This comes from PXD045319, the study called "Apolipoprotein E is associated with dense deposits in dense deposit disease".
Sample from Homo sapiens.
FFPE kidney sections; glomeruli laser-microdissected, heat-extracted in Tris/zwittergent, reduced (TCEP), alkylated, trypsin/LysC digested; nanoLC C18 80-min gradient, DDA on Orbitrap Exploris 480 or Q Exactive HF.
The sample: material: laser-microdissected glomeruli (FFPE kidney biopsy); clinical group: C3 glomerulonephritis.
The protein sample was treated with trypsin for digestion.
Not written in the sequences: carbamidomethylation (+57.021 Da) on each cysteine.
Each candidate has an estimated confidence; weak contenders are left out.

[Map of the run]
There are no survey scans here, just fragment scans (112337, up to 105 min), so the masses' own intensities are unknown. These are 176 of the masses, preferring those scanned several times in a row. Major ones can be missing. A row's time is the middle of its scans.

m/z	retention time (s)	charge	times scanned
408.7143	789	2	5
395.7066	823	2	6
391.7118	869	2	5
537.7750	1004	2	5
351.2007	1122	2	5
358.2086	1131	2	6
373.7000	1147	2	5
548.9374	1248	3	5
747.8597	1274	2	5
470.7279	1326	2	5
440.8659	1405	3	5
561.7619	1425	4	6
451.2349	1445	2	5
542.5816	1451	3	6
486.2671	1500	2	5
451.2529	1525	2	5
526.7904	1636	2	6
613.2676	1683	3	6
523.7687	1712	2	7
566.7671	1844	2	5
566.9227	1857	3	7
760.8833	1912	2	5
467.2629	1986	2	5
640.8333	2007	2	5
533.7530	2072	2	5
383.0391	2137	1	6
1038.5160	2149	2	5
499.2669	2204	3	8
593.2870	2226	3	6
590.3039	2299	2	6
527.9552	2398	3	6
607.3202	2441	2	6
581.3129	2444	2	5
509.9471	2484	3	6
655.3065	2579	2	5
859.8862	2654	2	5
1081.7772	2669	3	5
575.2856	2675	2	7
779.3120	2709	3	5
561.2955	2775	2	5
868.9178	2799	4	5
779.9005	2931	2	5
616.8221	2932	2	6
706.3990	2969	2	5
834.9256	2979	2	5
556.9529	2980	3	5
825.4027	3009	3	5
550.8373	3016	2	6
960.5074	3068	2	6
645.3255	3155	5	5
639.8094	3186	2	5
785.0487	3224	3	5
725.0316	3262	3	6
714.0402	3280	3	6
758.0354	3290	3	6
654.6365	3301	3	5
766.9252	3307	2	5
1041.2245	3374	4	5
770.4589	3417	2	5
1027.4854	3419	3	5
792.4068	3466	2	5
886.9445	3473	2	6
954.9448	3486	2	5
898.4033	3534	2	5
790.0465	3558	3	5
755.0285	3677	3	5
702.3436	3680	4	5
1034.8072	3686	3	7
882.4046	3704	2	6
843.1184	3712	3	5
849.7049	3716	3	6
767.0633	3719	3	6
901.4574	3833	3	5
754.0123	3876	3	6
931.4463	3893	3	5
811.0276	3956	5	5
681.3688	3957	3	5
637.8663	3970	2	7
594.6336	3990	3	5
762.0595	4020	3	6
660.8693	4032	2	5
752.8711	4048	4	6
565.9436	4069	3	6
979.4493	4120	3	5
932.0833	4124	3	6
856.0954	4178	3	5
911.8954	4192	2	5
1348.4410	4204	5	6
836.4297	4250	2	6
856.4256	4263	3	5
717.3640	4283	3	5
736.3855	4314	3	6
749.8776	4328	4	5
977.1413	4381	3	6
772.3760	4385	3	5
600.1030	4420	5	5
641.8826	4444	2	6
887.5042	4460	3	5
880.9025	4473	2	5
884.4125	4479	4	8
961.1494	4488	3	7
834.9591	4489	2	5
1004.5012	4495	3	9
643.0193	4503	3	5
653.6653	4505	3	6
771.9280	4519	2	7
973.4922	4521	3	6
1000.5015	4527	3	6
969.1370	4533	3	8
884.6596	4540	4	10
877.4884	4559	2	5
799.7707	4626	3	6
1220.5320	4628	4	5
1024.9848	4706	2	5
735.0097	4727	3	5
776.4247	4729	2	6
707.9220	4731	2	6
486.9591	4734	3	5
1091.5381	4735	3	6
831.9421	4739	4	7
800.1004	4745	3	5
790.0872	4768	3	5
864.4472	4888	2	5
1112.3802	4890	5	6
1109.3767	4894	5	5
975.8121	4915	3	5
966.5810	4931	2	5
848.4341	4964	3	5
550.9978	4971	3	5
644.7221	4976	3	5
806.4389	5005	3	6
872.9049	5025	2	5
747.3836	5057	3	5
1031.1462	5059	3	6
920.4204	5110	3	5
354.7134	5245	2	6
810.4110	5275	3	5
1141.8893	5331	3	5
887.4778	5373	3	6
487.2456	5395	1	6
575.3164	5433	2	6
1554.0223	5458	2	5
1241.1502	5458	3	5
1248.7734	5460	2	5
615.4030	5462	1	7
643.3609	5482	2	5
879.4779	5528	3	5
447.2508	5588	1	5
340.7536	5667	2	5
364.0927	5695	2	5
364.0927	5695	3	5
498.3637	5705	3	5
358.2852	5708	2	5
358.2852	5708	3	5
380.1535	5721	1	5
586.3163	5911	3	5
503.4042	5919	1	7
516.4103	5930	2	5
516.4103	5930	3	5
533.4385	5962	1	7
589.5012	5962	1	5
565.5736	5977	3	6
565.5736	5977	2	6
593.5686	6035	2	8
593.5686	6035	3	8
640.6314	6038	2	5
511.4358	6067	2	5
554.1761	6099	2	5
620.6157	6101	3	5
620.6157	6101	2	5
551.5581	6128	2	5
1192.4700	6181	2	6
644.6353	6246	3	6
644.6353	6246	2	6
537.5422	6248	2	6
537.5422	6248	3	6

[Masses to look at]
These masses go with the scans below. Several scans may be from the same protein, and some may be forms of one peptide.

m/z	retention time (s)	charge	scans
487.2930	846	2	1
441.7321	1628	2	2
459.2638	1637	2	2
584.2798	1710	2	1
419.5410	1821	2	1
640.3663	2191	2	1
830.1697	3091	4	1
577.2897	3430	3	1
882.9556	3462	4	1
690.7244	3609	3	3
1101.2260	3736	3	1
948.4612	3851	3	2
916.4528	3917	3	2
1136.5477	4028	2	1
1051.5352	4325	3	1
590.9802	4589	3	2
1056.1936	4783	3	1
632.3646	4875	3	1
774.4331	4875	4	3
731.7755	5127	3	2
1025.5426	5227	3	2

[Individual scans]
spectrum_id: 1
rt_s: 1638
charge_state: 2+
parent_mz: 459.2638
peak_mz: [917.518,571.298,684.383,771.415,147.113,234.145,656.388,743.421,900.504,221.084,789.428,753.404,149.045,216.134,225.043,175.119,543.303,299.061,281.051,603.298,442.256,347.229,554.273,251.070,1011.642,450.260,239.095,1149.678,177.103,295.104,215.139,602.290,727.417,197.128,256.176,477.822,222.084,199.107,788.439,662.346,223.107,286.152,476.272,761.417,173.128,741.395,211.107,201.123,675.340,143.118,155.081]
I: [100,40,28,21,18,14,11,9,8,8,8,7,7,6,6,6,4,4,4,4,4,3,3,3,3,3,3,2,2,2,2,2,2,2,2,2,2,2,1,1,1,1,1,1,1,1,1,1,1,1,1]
Peptide call: RVWELSK
Confidence: very high, 99%
Competing matches: none in contention
Protein: Antithrombin-III (SERPINC1, P01008)
Matched peaks: 147.113 y1, 234.145 y2, 347.229 y3, 476.272 y4, 662.346 y5, 761.417 y6, 256.176 b2, 442.256 b3, 571.298 b4, 286.152 b4^2, 684.383 b5, 771.415 b6, 216.134 y2-H2O, 554.273 b4-NH3, 753.404 b6-H2O, 543.303 a4, 656.388 a5, 743.421 a6, 450.260 prec-H2O^2, 917.518 prec, 173.128 int LS-CO, 201.123 int LS

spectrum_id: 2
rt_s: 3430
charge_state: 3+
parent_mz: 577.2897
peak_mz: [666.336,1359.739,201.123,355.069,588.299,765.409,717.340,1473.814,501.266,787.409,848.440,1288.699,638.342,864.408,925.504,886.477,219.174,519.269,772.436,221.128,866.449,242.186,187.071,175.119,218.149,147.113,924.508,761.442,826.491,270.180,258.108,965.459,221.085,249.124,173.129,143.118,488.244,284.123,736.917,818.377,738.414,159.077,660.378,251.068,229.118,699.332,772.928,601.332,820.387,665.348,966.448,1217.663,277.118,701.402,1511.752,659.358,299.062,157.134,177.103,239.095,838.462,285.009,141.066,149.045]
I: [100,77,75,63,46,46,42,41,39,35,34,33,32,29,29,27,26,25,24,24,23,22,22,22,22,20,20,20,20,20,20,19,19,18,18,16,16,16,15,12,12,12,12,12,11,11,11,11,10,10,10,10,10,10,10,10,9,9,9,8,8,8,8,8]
Peptide call: SRGFAFVTFESPADAK
Confidence: very high, 99%
Competing matches: none in contention
Protein: RNA-binding motif protein, X chromosome (RBMX, P38159) (or a close relative)
Matched peaks: 147.113 y1, 218.149 y2, 501.266 y5, 588.299 y6, 717.340 y7, 864.408 y8, 965.459 y9, 519.269 b5, 666.336 b6, 765.409 b7, 866.449 b8, 201.123 y2-NH3, 848.440 b8-H2O, 638.342 a6, 838.462 a8, 258.108 int ADA, 284.123 int PAD

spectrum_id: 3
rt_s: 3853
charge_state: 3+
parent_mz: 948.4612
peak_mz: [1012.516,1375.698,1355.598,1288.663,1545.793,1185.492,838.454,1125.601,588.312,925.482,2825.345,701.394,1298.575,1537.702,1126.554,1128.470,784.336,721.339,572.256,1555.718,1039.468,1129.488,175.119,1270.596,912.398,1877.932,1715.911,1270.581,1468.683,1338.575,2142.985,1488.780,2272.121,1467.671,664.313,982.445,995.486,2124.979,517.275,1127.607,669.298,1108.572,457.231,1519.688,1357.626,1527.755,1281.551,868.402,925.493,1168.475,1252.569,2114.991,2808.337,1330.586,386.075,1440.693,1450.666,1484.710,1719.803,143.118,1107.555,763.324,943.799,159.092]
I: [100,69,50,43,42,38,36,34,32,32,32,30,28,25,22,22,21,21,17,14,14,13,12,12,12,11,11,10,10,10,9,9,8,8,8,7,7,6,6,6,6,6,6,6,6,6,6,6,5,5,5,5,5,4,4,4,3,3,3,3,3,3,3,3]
Peptide call: NWRDPDQTDGLGLSYLSSHIANVER
Confidence: very high, 99%
Competing matches: none in contention
Protein: Gelsolin (GSN, P06396)
Matched peaks: 175.119 y1, 517.275 y4, 588.312 y5, 701.394 y6, 838.454 y7, 925.482 y8, 1012.516 y9, 1125.601 y10, 1288.663 y11, 1375.698 y12, 1488.780 y13, 1545.793 y14, 1715.911 y16, 2272.121 y21, 457.231 b3, 572.256 b4, 784.336 b6, 912.398 b7, 1128.470 b9, 1185.492 b10, 1298.575 b11, 1355.598 b12, 1468.683 b13, 1555.718 b14, 2142.985 b19, 995.486 y9-NH3, 1108.572 y10-NH3, 1168.475 b10-NH3, 1281.551 b11-NH3, 1338.575 b12-NH3, 1450.666 b13-H2O, 1537.702 b14-H2O, 2124.979 b19-H2O, 1270.581 a11, 1440.693 a13, 2114.991 a19, 159.092 imm(W)

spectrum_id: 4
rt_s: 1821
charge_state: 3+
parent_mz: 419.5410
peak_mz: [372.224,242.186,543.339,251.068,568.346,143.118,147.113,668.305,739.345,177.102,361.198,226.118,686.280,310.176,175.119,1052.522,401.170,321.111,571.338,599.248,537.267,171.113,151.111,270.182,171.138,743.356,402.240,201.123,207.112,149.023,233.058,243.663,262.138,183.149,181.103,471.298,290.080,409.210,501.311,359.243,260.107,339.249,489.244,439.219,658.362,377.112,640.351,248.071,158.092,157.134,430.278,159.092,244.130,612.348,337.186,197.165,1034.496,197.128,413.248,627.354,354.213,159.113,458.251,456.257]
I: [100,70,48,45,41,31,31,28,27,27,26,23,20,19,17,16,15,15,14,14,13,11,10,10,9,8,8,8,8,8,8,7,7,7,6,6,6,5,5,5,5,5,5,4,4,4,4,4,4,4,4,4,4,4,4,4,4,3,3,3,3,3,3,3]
Peptide call: GFRPLSCEYK
Confidence: very high, 99%
Competing matches: none in contention
Protein: Integrin alpha-8 (ITGA8, P53708)
Matched peaks: 147.113 y1, 310.176 y2, 439.219 y3, 599.248 y4, 686.280 y5, 1052.522 y8, 361.198 b3, 181.103 b3^2, 458.251 b4, 571.338 b5, 658.362 b6, 640.351 b6-H2O, 177.102 a2, 543.339 a5, 377.112 int SCE

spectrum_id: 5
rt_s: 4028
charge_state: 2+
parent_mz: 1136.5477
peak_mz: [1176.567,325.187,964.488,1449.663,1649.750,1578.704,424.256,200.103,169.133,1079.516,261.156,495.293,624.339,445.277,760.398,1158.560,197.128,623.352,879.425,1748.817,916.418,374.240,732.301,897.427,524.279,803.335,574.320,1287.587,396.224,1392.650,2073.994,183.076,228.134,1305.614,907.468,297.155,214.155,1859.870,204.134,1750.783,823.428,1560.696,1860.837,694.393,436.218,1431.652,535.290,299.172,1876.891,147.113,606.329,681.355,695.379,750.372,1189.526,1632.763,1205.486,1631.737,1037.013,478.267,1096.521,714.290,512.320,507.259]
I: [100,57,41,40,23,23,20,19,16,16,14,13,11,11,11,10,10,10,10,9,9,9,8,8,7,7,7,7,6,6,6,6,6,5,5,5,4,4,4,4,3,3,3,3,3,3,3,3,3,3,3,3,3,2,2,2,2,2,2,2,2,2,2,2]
Peptide call: AQPVQVAEGSEPDGFWEALGGK
Confidence: very high, 99%
Competing matches: none in contention
Protein: Gelsolin (GSN, P06396)
Matched peaks: 147.113 y1, 204.134 y2, 261.156 y3, 374.240 y4, 445.277 y5, 574.320 y6, 760.398 y7, 907.468 y8, 964.488 y9, 1079.516 y10, 1176.567 y11, 1305.614 y12, 1392.650 y13, 1449.663 y14, 1578.704 y15, 1649.750 y16, 1748.817 y17, 200.103 b2, 297.155 b3, 396.224 b4, 524.279 b5, 623.352 b6, 694.393 b7, 823.428 b8, 1096.521 b11, 1158.560 y11-H2O, 1431.652 y14-H2O, 1560.696 y15-H2O, 1631.737 y16-H2O, 183.076 b2-NH3, 507.259 b5-NH3, 606.329 b6-NH3, 169.133 int PV-CO, 197.128 int PV, 228.134 int VQ, 299.172 int QVA, 325.187 int QPV, 424.256 int PVQV, 495.293 int PVQVA, 624.339 int PVQVAE, 732.301 int PDGFWE

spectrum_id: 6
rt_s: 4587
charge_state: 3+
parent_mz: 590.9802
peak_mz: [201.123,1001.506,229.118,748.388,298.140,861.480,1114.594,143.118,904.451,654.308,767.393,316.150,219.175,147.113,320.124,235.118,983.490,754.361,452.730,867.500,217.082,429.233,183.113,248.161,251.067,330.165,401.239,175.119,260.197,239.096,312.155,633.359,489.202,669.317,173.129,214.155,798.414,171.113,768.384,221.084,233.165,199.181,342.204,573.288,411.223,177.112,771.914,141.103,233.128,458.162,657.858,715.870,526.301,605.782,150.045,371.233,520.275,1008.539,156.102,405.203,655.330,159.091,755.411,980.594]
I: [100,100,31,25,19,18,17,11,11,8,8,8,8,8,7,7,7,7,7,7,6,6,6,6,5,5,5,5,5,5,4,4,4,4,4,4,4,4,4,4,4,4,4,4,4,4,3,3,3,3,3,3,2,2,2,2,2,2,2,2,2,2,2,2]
Peptide call: DLLDTVLPHLYNETK
Confidence: very high, 99%
Competing matches: none in contention
Protein: Cullin-associated NEDD8-dissociated protein 1 (CAND1, Q86VP6)
Matched peaks: 147.113 y1, 248.161 y2, 654.308 y5, 767.393 y6, 904.451 y7, 452.730 y7^2, 1001.506 y8, 1114.594 y9, 657.858 y11^2, 771.914 y13^2, 229.118 b2, 342.204 b3, 983.490 y8-H2O, 201.123 a2, 217.082 int DT, 235.118 int PH, 298.140 int DTV-H2O, 312.155 int LDT-H2O, 316.150 int DTV, 330.165 int LDT, 429.233 int LDTV

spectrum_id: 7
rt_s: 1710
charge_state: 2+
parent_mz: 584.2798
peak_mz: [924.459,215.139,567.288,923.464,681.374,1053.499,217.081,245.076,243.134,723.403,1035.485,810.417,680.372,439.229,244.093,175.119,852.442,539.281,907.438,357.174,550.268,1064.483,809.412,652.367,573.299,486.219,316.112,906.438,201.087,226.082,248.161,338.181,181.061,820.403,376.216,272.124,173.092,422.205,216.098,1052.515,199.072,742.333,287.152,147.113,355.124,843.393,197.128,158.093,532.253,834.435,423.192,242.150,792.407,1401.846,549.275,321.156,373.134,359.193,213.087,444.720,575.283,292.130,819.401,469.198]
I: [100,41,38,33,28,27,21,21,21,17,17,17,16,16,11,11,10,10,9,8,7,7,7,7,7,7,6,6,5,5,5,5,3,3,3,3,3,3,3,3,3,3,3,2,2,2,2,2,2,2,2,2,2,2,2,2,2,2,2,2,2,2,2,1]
Peptide call: DEAEALYQTK
Confidence: very high, 99%
Competing matches: none in contention
Protein: Keratin, type II cytoskeletal 1b (KRT77, Q7Z794) (or a close relative), a common contaminant
Matched peaks: 147.113 y1, 248.161 y2, 376.216 y3, 539.281 y4, 652.367 y5, 723.403 y6, 852.442 y7, 1052.515 y9, 245.076 b2, 316.112 b3, 359.193 y3-NH3, 834.435 y7-H2O, 1035.485 y9-NH3, 217.081 a2, 575.283 prec-H2O^2, 272.124 int AEA

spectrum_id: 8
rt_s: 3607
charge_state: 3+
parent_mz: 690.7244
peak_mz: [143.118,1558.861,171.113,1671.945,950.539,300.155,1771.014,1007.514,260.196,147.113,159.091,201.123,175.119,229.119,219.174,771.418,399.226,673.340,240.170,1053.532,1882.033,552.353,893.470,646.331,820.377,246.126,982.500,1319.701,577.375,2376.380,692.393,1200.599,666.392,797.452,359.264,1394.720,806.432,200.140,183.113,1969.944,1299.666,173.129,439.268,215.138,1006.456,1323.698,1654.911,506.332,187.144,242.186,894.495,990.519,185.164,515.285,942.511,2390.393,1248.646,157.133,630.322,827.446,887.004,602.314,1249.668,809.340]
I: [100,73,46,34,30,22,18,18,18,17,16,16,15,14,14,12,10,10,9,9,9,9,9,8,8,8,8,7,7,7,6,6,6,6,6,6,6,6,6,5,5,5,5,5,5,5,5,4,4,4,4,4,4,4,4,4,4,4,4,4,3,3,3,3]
Peptide call: AVEVLPK[Methyl]AGALNSNDAFVLK
Confidence: high, 85%
Competing matches: none in contention
Protein: Gelsolin (GSN, P06396)
Matched peaks: 147.113 y1, 260.196 y2, 359.264 y3, 506.332 y4, 577.375 y5, 692.393 y6, 806.432 y7, 893.470 y8, 1007.514 y9, 1248.646 y12, 1319.701 y13, 1558.861 y15, 1671.945 y16, 1771.014 y17, 950.539 y18^2, 171.113 b2, 300.155 b3, 399.226 b4, 242.186 y2-H2O, 771.418 y15-NH3^2, 1654.911 y16-NH3, 1882.033 y18-H2O, 143.118 a2, 201.123 int VE-CO, 229.119 int VE, 240.170 int PK[Methyl], 439.268 int PK[Methyl]AGA, 552.353 int PK[Methyl]AGAL

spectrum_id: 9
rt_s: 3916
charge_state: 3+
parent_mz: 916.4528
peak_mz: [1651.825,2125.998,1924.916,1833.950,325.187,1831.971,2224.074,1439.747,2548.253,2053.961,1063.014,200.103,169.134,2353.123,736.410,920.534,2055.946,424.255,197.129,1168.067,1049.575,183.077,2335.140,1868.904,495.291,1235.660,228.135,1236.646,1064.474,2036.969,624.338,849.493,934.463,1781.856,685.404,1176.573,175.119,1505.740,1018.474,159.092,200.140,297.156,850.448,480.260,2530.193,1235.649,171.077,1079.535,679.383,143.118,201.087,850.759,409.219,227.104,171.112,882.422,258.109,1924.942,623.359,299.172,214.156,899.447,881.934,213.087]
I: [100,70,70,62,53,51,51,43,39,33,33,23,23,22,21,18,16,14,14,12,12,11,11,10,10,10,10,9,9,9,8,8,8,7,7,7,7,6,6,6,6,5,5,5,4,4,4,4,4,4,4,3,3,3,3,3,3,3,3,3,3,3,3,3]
Compared with scan 5, this peptide measures about 475.26 Da heavier. Recurring here: scan 5's b2, b3 and b6. Moved by the same mass: that scan's y2 to 679.383 (y6 here), y3 to 736.410 (y7 here), y4 to 849.493 (y8 here), y5 to 920.534 (y9 here), y6 to 1049.575 (y10 here).
Peptide call: AQPVQVAEGSEPDGFWEALGGK[Methyl]AAYR
Confidence: high, 85%
Competing matches: none in contention
Protein: Gelsolin (GSN, P06396)
Matched peaks: 175.119 y1, 409.219 y3, 480.260 y4, 679.383 y6, 736.410 y7, 849.493 y8, 920.534 y9, 1049.575 y10, 1235.649 y11, 1439.747 y13, 1651.825 y15, 934.463 y17^2, 1924.916 y18, 2053.961 y19, 1063.014 y20^2, 2224.074 y21, 1176.573 y22^2, 2548.253 y24, 200.103 b2, 297.156 b3, 623.359 b6, 2125.998 b21, 881.934 y16-H2O^2, 882.422 y16-NH3^2, 1018.474 y19-H2O^2, 1168.067 y22-NH3^2, 183.077 b2-NH3, 143.118 int VA-CO, 169.134 int PV-CO, 171.112 int VA, 197.129 int PV, 200.140 int GK[Methyl], 201.087 int AE, 213.087 int PD, 214.156 int K[Methyl]A, 227.104 int EP, 228.135 int VQ, 258.109 int AEG, 299.172 int QVA, 325.187 int QPV, 424.255 int PVQV, 495.291 int PVQVA, 624.338 int PVQVAE, 159.092 imm(W)

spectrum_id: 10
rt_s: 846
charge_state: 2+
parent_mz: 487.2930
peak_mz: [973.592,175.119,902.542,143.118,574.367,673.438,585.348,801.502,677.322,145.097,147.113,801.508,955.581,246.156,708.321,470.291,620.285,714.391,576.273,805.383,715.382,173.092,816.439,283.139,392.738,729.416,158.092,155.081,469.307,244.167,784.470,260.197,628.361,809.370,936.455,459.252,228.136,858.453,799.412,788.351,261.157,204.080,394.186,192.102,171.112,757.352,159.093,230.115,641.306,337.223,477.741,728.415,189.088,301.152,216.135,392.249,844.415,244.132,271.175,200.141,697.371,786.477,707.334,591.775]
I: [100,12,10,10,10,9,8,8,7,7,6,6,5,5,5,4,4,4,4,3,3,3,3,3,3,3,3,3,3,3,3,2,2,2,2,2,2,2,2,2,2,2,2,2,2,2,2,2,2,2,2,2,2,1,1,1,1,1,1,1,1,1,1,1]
Peptide call: ATQVSK[Methyl]GIR
Confidence: high, 85%
Competing matches: none in contention
Protein: Gelsolin (GSN, P06396)
Matched peaks: 175.119 y1, 244.167 y4^2, 574.367 y5, 673.438 y6, 337.223 y6^2, 801.502 y7, 902.542 y8, 173.092 b2, 301.152 b3, 158.092 y1-NH3, 271.175 y2-NH3, 784.470 y7-NH3, 392.249 y7-H2O^2, 392.738 y7-NH3^2, 155.081 b2-H2O, 283.139 b3-H2O, 145.097 a2

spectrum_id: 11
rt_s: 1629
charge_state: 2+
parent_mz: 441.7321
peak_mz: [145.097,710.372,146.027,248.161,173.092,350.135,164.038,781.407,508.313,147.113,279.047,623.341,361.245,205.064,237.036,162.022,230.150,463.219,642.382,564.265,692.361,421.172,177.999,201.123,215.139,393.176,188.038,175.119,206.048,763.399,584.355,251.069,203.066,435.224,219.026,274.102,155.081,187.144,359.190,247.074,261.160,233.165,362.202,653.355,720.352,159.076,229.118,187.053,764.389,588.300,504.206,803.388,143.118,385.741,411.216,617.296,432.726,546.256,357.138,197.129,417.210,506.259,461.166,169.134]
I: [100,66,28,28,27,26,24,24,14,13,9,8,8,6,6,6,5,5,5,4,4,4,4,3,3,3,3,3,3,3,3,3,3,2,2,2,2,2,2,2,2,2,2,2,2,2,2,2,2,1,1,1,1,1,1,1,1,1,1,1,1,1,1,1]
Peptide call: TASDFITK
Confidence: very high, 99%
Competing matches: none in contention
Protein: Gelsolin (GSN, P06396)
Matched peaks: 147.113 y1, 248.161 y2, 361.245 y3, 508.313 y4, 623.341 y5, 710.372 y6, 781.407 y7, 173.092 b2, 230.150 y2-H2O, 692.361 y6-H2O, 763.399 y7-H2O, 764.389 y7-NH3, 155.081 b2-H2O, 357.138 b4-H2O, 504.206 b5-H2O, 617.296 b6-H2O, 145.097 a2, 432.726 prec-H2O^2, 159.076 int AS, 187.144 int IT-CO, 197.129 int IT-H2O, 203.066 int SD, 215.139 int IT, 233.165 int FI-CO, 261.160 int FI, 274.102 int ASD, 350.135 int SDF, 421.172 int ASDF, 463.219 int SDFI

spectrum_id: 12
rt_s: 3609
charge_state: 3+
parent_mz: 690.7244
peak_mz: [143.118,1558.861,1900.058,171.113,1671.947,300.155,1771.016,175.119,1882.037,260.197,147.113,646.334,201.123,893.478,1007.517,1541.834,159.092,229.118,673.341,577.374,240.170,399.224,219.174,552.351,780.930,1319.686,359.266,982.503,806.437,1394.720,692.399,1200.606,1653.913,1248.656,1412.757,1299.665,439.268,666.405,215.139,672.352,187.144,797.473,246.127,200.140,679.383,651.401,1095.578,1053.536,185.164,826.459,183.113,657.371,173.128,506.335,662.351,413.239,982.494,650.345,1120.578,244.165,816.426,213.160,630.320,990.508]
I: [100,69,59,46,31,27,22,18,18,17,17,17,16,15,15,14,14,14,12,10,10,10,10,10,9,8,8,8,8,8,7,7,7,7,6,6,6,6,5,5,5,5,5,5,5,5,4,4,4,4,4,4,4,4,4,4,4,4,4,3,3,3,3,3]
Same precursor as scan 8 and at about the same time. The peaks in common include that scan's y7, y8, y9, y12, y13, y15, y16 and y17.
Peptide call: AVEVLPK[Methyl]AGALNSNDAFVLK
Confidence: high, 85%
Competing matches: none in contention
Protein: Gelsolin (GSN, P06396)
Matched peaks: 147.113 y1, 260.197 y2, 359.266 y3, 506.335 y4, 577.374 y5, 692.399 y6, 806.437 y7, 893.478 y8, 1007.517 y9, 1248.656 y12, 1319.686 y13, 1558.861 y15, 1671.947 y16, 1771.016 y17, 1900.058 y18, 171.113 b2, 300.155 b3, 399.224 b4, 1541.834 y15-NH3, 1882.037 y18-H2O, 143.118 a2, 185.164 int VL-CO, 201.123 int VE-CO, 213.160 int VL, 229.118 int VE, 240.170 int PK[Methyl], 439.268 int PK[Methyl]AGA, 552.351 int PK[Methyl]AGAL

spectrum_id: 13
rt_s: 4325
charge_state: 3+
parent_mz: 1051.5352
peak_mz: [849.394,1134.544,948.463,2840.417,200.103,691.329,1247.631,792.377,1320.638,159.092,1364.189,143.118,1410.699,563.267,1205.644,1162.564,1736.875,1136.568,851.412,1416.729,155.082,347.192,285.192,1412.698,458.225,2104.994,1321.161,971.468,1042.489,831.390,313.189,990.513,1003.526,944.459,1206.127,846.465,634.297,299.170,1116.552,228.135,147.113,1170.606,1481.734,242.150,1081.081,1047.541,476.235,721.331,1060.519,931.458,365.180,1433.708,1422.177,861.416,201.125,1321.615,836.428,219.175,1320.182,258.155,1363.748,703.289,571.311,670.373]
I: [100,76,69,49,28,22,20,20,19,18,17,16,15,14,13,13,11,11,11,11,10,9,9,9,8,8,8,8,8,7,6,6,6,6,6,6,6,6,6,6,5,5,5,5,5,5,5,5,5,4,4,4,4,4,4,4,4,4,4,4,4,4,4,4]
Peptide call: AGALNSNDAFVLK[Methyl]TPSAAYLWVGTGASEAEK
Confidence: high, 85%
Competing matches: none in contention
Protein: Gelsolin (GSN, P06396)
Matched peaks: 147.113 y1, 347.192 y3, 476.235 y4, 563.267 y5, 634.297 y6, 691.329 y7, 792.377 y8, 849.394 y9, 948.463 y10, 1134.544 y11, 1247.631 y12, 1410.699 y13, 1481.734 y14, 1736.875 y17, 990.513 y19^2, 1205.644 y23^2, 1320.182 y25^2, 2840.417 y27, 200.103 b3, 313.189 b4, 1060.519 b11, 1416.729 b14, 836.428 b17^2, 458.225 y4-H2O, 831.390 y9-H2O, 1116.552 y11-H2O, 1042.489 b11-H2O, 285.192 a4, 228.135 int LN, 242.150 int GAL, 299.170 int ALN, 159.092 imm(W)

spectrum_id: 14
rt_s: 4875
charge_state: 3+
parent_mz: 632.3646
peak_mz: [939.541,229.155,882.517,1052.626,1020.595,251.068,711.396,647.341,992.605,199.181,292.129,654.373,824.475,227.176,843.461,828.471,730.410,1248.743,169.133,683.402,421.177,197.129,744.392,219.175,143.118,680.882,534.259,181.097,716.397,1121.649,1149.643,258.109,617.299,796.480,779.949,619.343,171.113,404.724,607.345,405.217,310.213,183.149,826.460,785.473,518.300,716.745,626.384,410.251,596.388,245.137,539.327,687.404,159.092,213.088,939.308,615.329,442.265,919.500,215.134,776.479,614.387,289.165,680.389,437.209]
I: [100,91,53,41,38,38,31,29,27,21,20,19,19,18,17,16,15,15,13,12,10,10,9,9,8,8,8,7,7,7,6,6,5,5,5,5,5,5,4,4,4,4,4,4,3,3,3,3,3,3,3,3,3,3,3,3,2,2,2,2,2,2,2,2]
Peptide call: unassigned

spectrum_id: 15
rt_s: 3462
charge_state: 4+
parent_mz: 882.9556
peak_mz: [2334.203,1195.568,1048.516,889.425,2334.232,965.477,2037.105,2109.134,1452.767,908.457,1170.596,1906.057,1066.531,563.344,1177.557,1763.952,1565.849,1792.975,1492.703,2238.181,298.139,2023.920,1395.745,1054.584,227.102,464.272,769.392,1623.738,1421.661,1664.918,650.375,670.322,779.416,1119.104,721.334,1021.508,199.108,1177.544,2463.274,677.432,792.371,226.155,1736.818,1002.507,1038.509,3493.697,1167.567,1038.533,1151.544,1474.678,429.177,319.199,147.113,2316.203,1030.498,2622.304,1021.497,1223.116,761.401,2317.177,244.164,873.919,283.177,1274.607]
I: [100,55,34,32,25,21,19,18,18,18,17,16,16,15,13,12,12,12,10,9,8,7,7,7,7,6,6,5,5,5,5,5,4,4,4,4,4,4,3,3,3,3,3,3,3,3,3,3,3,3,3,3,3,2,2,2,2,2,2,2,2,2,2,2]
Peptide call: ARVHVSEEGTEPEAMLQVLGPKPALPAGTEDTAK
Confidence: very high, 98%
Competing matches: none in contention
Protein: Gelsolin (GSN, P06396)
Matched peaks: 147.113 y1, 319.199 y3, 721.334 y7, 792.371 y8, 889.425 y9, 1002.507 y10, 1170.596 y12, 1395.745 y14, 1452.767 y15, 1565.849 y16, 1664.918 y17, 1792.975 y18, 1906.057 y19, 2037.105 y20, 1119.104 y22^2, 2334.232 y23, 2463.274 y24, 464.272 b4, 563.344 b5, 650.375 b6, 779.416 b7, 908.457 b8, 965.477 b9, 1066.531 b10, 1195.568 b11, 1421.661 b13, 1492.703 b14, 1623.738 b15, 1736.818 b16, 2316.203 y23-H2O, 761.401 b7-H2O, 1048.516 b10-H2O, 1177.557 b11-H2O, 1274.607 b12-H2O, 1474.678 b14-H2O, 1038.533 a10, 1167.567 a11, 199.108 int EP-CO, 226.155 int PK, 227.102 int EP, 283.177 int GPK, 298.139 int PEA, 429.177 int PEAM, 670.322 int PEAMLQ

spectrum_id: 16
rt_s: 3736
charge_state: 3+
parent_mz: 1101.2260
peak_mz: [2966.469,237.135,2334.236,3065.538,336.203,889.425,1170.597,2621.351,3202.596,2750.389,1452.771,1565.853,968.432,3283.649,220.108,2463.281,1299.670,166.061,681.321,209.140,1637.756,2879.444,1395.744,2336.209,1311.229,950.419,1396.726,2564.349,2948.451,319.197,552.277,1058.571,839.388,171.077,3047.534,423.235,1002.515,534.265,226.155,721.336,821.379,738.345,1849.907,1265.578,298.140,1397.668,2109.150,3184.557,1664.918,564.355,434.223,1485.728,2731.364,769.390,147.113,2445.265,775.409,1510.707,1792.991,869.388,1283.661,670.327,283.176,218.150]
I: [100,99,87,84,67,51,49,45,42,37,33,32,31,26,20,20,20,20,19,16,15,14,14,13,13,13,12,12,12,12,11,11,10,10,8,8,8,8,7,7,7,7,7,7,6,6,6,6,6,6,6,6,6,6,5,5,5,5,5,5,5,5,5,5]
Against scan 15, this peptide measures about 227.14 Da lighter. Recurring here: that scan's y12, y14, y15, y16, y17, y18, y23 and y24. Moved by the same mass: that scan's b4 to 237.135 (b2 here), b5 to 336.203 (b3 here), b6 to 423.235 (b4 here), b7 to 552.277 (b5 here), b8 to 681.321 (b6 here).
Peptide call: VHVSEEGTEPEAMLQVLGPKPALPAGTEDTAK
Confidence: very high, 99%
Competing matches: none in contention
Protein: Gelsolin (GSN, P06396)
Matched peaks: 147.113 y1, 218.150 y2, 319.197 y3, 434.223 y4, 721.336 y7, 889.425 y9, 1002.515 y10, 1170.597 y12, 1395.744 y14, 1452.771 y15, 1565.853 y16, 1664.918 y17, 1792.991 y18, 2334.236 y23, 2463.281 y24, 2564.349 y25, 2621.351 y26, 2750.389 y27, 2879.444 y28, 2966.469 y29, 3065.538 y30, 3202.596 y31, 237.135 b2, 336.203 b3, 423.235 b4, 552.277 b5, 681.321 b6, 738.345 b7, 839.388 b8, 968.432 b9, 1637.756 b15, 1849.907 b17, 2445.265 y24-H2O, 2948.451 y29-H2O, 3047.534 y30-H2O, 534.265 b5-H2O, 821.379 b8-H2O, 950.419 b9-H2O, 209.140 a2, 226.155 int PK, 283.176 int GPK, 298.140 int PEA, 670.327 int PEAMLQ

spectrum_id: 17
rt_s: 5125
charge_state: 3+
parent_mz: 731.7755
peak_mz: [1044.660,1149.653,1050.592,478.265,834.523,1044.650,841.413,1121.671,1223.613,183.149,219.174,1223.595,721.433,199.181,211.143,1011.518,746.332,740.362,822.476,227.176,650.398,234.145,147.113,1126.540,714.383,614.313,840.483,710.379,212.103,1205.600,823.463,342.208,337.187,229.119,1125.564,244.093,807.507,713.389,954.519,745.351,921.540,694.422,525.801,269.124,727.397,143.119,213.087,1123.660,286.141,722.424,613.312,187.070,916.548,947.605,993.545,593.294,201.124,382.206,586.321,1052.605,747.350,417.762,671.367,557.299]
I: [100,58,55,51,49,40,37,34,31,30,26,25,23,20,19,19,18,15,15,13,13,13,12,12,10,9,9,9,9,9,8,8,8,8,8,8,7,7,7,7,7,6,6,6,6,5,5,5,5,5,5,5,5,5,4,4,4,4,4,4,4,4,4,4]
Peptide call: IDLRPVLGEGVPILASFLRK
Confidence: very high, 99%
Competing matches: none in contention
Protein: Cullin-associated NEDD8-dissociated protein 1 (CAND1, Q86VP6)
Matched peaks: 147.113 y1, 650.398 y5, 721.433 y6, 834.523 y7, 417.762 y7^2, 947.605 y8, 1044.660 y9, 229.119 b2, 342.208 b3, 694.422 b6, 807.507 b7, 1050.592 b10, 525.801 b10^2, 1149.653 b11, 201.124 a2, 1121.671 a11, 244.093 int GEG, 286.141 int EGV

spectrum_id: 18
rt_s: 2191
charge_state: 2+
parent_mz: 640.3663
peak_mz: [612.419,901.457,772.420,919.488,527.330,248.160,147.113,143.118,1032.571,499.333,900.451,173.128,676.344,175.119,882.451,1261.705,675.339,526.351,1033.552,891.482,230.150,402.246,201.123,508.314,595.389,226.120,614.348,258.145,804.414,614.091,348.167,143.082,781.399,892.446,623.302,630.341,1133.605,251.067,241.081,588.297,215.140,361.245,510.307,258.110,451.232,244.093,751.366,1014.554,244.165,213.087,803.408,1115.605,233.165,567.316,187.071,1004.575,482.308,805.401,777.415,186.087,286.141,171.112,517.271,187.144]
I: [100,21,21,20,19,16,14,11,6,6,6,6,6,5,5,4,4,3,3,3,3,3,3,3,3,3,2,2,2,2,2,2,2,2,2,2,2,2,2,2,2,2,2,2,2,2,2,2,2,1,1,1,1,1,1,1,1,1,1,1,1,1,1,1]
Against scan 11, the neutral mass is about 397.27 Da heavier. The peaks in common include that scan's y1, y2, y3 and y4.
Peptide call: AALK[Methyl]TASDFITK
Confidence: high, 85%
Competing matches: none in contention
Protein: Gelsolin (GSN, P06396)
Matched peaks: 147.113 y1, 248.160 y2, 361.245 y3, 508.314 y4, 882.451 y8, 143.082 b2, 772.420 b8, 919.488 b9, 1032.571 b10, 567.316 b11^2, 230.150 y2-H2O, 1014.554 b10-H2O, 1115.605 b11-H2O, 1004.575 a10

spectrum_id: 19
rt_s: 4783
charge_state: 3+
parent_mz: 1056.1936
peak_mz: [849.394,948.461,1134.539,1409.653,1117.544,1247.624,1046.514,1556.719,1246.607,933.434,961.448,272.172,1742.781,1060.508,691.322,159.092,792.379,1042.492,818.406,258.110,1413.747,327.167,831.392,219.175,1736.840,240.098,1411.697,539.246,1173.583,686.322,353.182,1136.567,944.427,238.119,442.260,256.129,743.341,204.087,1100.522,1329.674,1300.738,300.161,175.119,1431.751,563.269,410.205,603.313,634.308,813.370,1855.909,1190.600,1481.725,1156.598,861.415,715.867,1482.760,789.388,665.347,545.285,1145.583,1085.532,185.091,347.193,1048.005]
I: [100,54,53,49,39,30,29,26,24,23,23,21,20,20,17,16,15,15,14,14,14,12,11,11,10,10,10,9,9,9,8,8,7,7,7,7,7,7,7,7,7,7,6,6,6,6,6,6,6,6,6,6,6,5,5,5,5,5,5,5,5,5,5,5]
Peptide call: no reliable match

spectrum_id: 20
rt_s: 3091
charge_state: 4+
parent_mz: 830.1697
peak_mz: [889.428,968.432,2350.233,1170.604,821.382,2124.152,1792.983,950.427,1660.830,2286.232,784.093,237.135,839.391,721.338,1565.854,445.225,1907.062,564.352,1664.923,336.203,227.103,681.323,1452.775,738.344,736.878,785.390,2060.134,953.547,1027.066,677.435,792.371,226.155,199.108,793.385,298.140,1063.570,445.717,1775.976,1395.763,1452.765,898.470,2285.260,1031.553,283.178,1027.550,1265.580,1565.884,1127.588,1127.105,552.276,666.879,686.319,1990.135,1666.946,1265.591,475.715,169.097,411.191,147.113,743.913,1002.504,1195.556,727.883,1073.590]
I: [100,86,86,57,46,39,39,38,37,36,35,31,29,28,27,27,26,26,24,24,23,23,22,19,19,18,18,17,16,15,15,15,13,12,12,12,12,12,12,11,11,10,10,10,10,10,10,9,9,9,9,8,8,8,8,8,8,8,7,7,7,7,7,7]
Compared with scan 16, the neutral mass is about 15.99 Da heavier. Shared peaks include scan 16's y9, y10, y12, y14, y15, y16, y17 and y18. Shifted by that mass: that scan's y23 to 2350.233.
Peptide call: VHVSEEGTEPEAM[Oxidation]LQVLGPKPALPAGTEDTAK
Confidence: very high, 99%
Competing matches: none in contention
Protein: Gelsolin (GSN, P06396)
Matched peaks: 147.113 y1, 721.338 y7, 792.371 y8, 889.428 y9, 445.225 y9^2, 1002.504 y10, 1170.604 y12, 1395.763 y14, 1452.765 y15, 1565.854 y16, 1664.923 y17, 1792.983 y18, 953.547 y19^2, 1027.066 y20^2, 2124.152 y21, 1127.105 y22^2, 2350.233 y23, 784.093 y23^3, 237.135 b2, 336.203 b3, 552.276 b5, 681.323 b6, 738.344 b7, 839.391 b8, 968.432 b9, 1265.580 b12, 1775.976 y18-NH3, 2060.134 y21-CH4SO, 2286.232 y23-CH4SO, 821.382 b8-H2O, 411.191 b8-H2O^2, 950.427 b9-H2O, 475.715 b9-H2O^2, 169.097 int PA, 199.108 int EP-CO, 226.155 int PK, 227.103 int EP, 283.178 int GPK, 298.140 int PEA, 686.319 int PEAM[Oxidation]LQ

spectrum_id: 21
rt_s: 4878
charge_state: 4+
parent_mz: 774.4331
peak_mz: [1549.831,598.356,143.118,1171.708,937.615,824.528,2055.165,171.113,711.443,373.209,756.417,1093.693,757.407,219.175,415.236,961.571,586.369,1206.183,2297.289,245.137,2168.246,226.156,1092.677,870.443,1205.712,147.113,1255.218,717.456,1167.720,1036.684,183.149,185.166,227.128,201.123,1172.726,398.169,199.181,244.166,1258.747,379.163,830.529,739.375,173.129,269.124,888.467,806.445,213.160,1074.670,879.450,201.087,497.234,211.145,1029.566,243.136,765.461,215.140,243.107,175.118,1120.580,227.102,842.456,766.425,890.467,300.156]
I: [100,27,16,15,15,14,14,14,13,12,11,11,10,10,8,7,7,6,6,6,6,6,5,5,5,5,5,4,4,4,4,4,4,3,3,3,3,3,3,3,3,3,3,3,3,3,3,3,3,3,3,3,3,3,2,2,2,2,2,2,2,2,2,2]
Peptide call: VAEGTQVLELPFK[Methyl]GDDITMVLILPKPEK
Confidence: moderate, 75%
Competing matches: none in contention
Protein: Antithrombin-III (SERPINC1, P01008), if the peptide is right
Matched peaks: 147.113 y1, 373.209 y3, 598.356 y5, 711.443 y6, 824.528 y7, 937.615 y8, 1036.684 y9, 1167.720 y10, 2055.165 y18, 2168.246 y19, 2297.289 y20, 1255.218 y22^2, 171.113 b2, 300.156 b3, 1120.580 b11-NH3, 143.118 a2

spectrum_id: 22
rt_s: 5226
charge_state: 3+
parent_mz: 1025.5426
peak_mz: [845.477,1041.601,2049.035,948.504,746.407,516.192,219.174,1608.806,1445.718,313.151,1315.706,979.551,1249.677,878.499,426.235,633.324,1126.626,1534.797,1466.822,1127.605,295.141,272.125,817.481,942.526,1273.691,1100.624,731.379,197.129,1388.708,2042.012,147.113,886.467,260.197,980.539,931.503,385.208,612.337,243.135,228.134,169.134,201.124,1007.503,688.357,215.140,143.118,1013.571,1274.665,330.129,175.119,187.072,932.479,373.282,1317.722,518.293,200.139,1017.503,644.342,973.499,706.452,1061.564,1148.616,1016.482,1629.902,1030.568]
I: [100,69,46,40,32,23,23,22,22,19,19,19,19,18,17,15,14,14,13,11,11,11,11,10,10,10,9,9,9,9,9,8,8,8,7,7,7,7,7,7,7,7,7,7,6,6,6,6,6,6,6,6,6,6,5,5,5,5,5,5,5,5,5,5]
Peptide call: VE[Methyl]KFDLVPVPTNLYGDFFTGDAYVILK
Confidence: low, 55%
Competing matches: VEK[Methyl]FDLVPVPTNLYGDFFTGDAYVILK [very low, 35%]
Protein: Gelsolin (GSN, P06396)
Matched peaks under the best match: 147.113 y1, 260.197 y2, 373.282 y3, 706.452 y6, 878.499 y8, 979.551 y9, 1126.626 y10, 1273.691 y11, 1388.708 y12, 1445.718 y13, 1608.806 y14, 1017.503 y18^2, 243.135 b2, 518.293 b4, 633.324 b5, 746.407 b6, 845.477 b7, 942.526 b8, 1041.601 b9, 1466.822 b13, 1629.902 b14, 215.140 a2, 817.481 a7, 169.134 int VP-CO, 187.072 int DA, 197.129 int VP, 200.139 int NL-CO, 228.134 int NL, 295.141 int PTN-H2O, 313.151 int PTN, 426.235 int PTNL

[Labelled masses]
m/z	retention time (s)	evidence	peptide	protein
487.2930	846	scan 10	ATQVSK[Methyl]GIR	GSN
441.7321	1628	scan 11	TASDFITK	GSN
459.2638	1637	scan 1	RVWELSK	SERPINC1
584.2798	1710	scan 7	DEAEALYQTK	KRT77 (or a close relative), a contaminant
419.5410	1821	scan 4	GFRPLSCEYK	ITGA8
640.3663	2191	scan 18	AALK[Methyl]TASDFITK	GSN
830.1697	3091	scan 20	VHVSEEGTEPEAM[Oxidation]LQVLGPKPALPAGTEDTAK	GSN
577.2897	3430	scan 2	SRGFAFVTFESPADAK	RBMX (or a close relative)
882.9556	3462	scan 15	ARVHVSEEGTEPEAMLQVLGPKPALPAGTEDTAK	GSN
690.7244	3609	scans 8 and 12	AVEVLPK[Methyl]AGALNSNDAFVLK	GSN
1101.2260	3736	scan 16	VHVSEEGTEPEAMLQVLGPKPALPAGTEDTAK	GSN
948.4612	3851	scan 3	NWRDPDQTDGLGLSYLSSHIANVER	GSN
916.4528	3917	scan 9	AQPVQVAEGSEPDGFWEALGGK[Methyl]AAYR	GSN
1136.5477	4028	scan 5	AQPVQVAEGSEPDGFWEALGGK	GSN
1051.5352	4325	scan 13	AGALNSNDAFVLK[Methyl]TPSAAYLWVGTGASEAEK	GSN
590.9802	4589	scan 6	DLLDTVLPHLYNETK	CAND1
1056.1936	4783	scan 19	not assigned	-
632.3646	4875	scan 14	not assigned	-
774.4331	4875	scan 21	VAEGTQVLELPFK[Methyl]GDDITMVLILPKPEK (uncertain)	SERPINC1, if the peptide is right
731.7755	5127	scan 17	IDLRPVLGEGVPILASFLRK	CAND1
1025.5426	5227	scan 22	VE[Methyl]KFDLVPVPTNLYGDFFTGDAYVILK (site uncertain)	GSN

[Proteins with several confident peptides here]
- Scans 3, 5, 8, 9, 10, 11, 12, 13, 15, 16, 18, 20 and 22: 11 peptides of Gelsolin (GSN, P06396). These scans cover residues 73-99, 240-248, 256-289, 357-368, 395-419, 578-615 and 627-652 of its 782 residues.
- Scans 6 and 17: 2 peptides of Cullin-associated NEDD8-dissociated protein 1 (CAND1, Q86VP6). These scans cover residues 642-661 and 1043-1057 of its 1230 residues.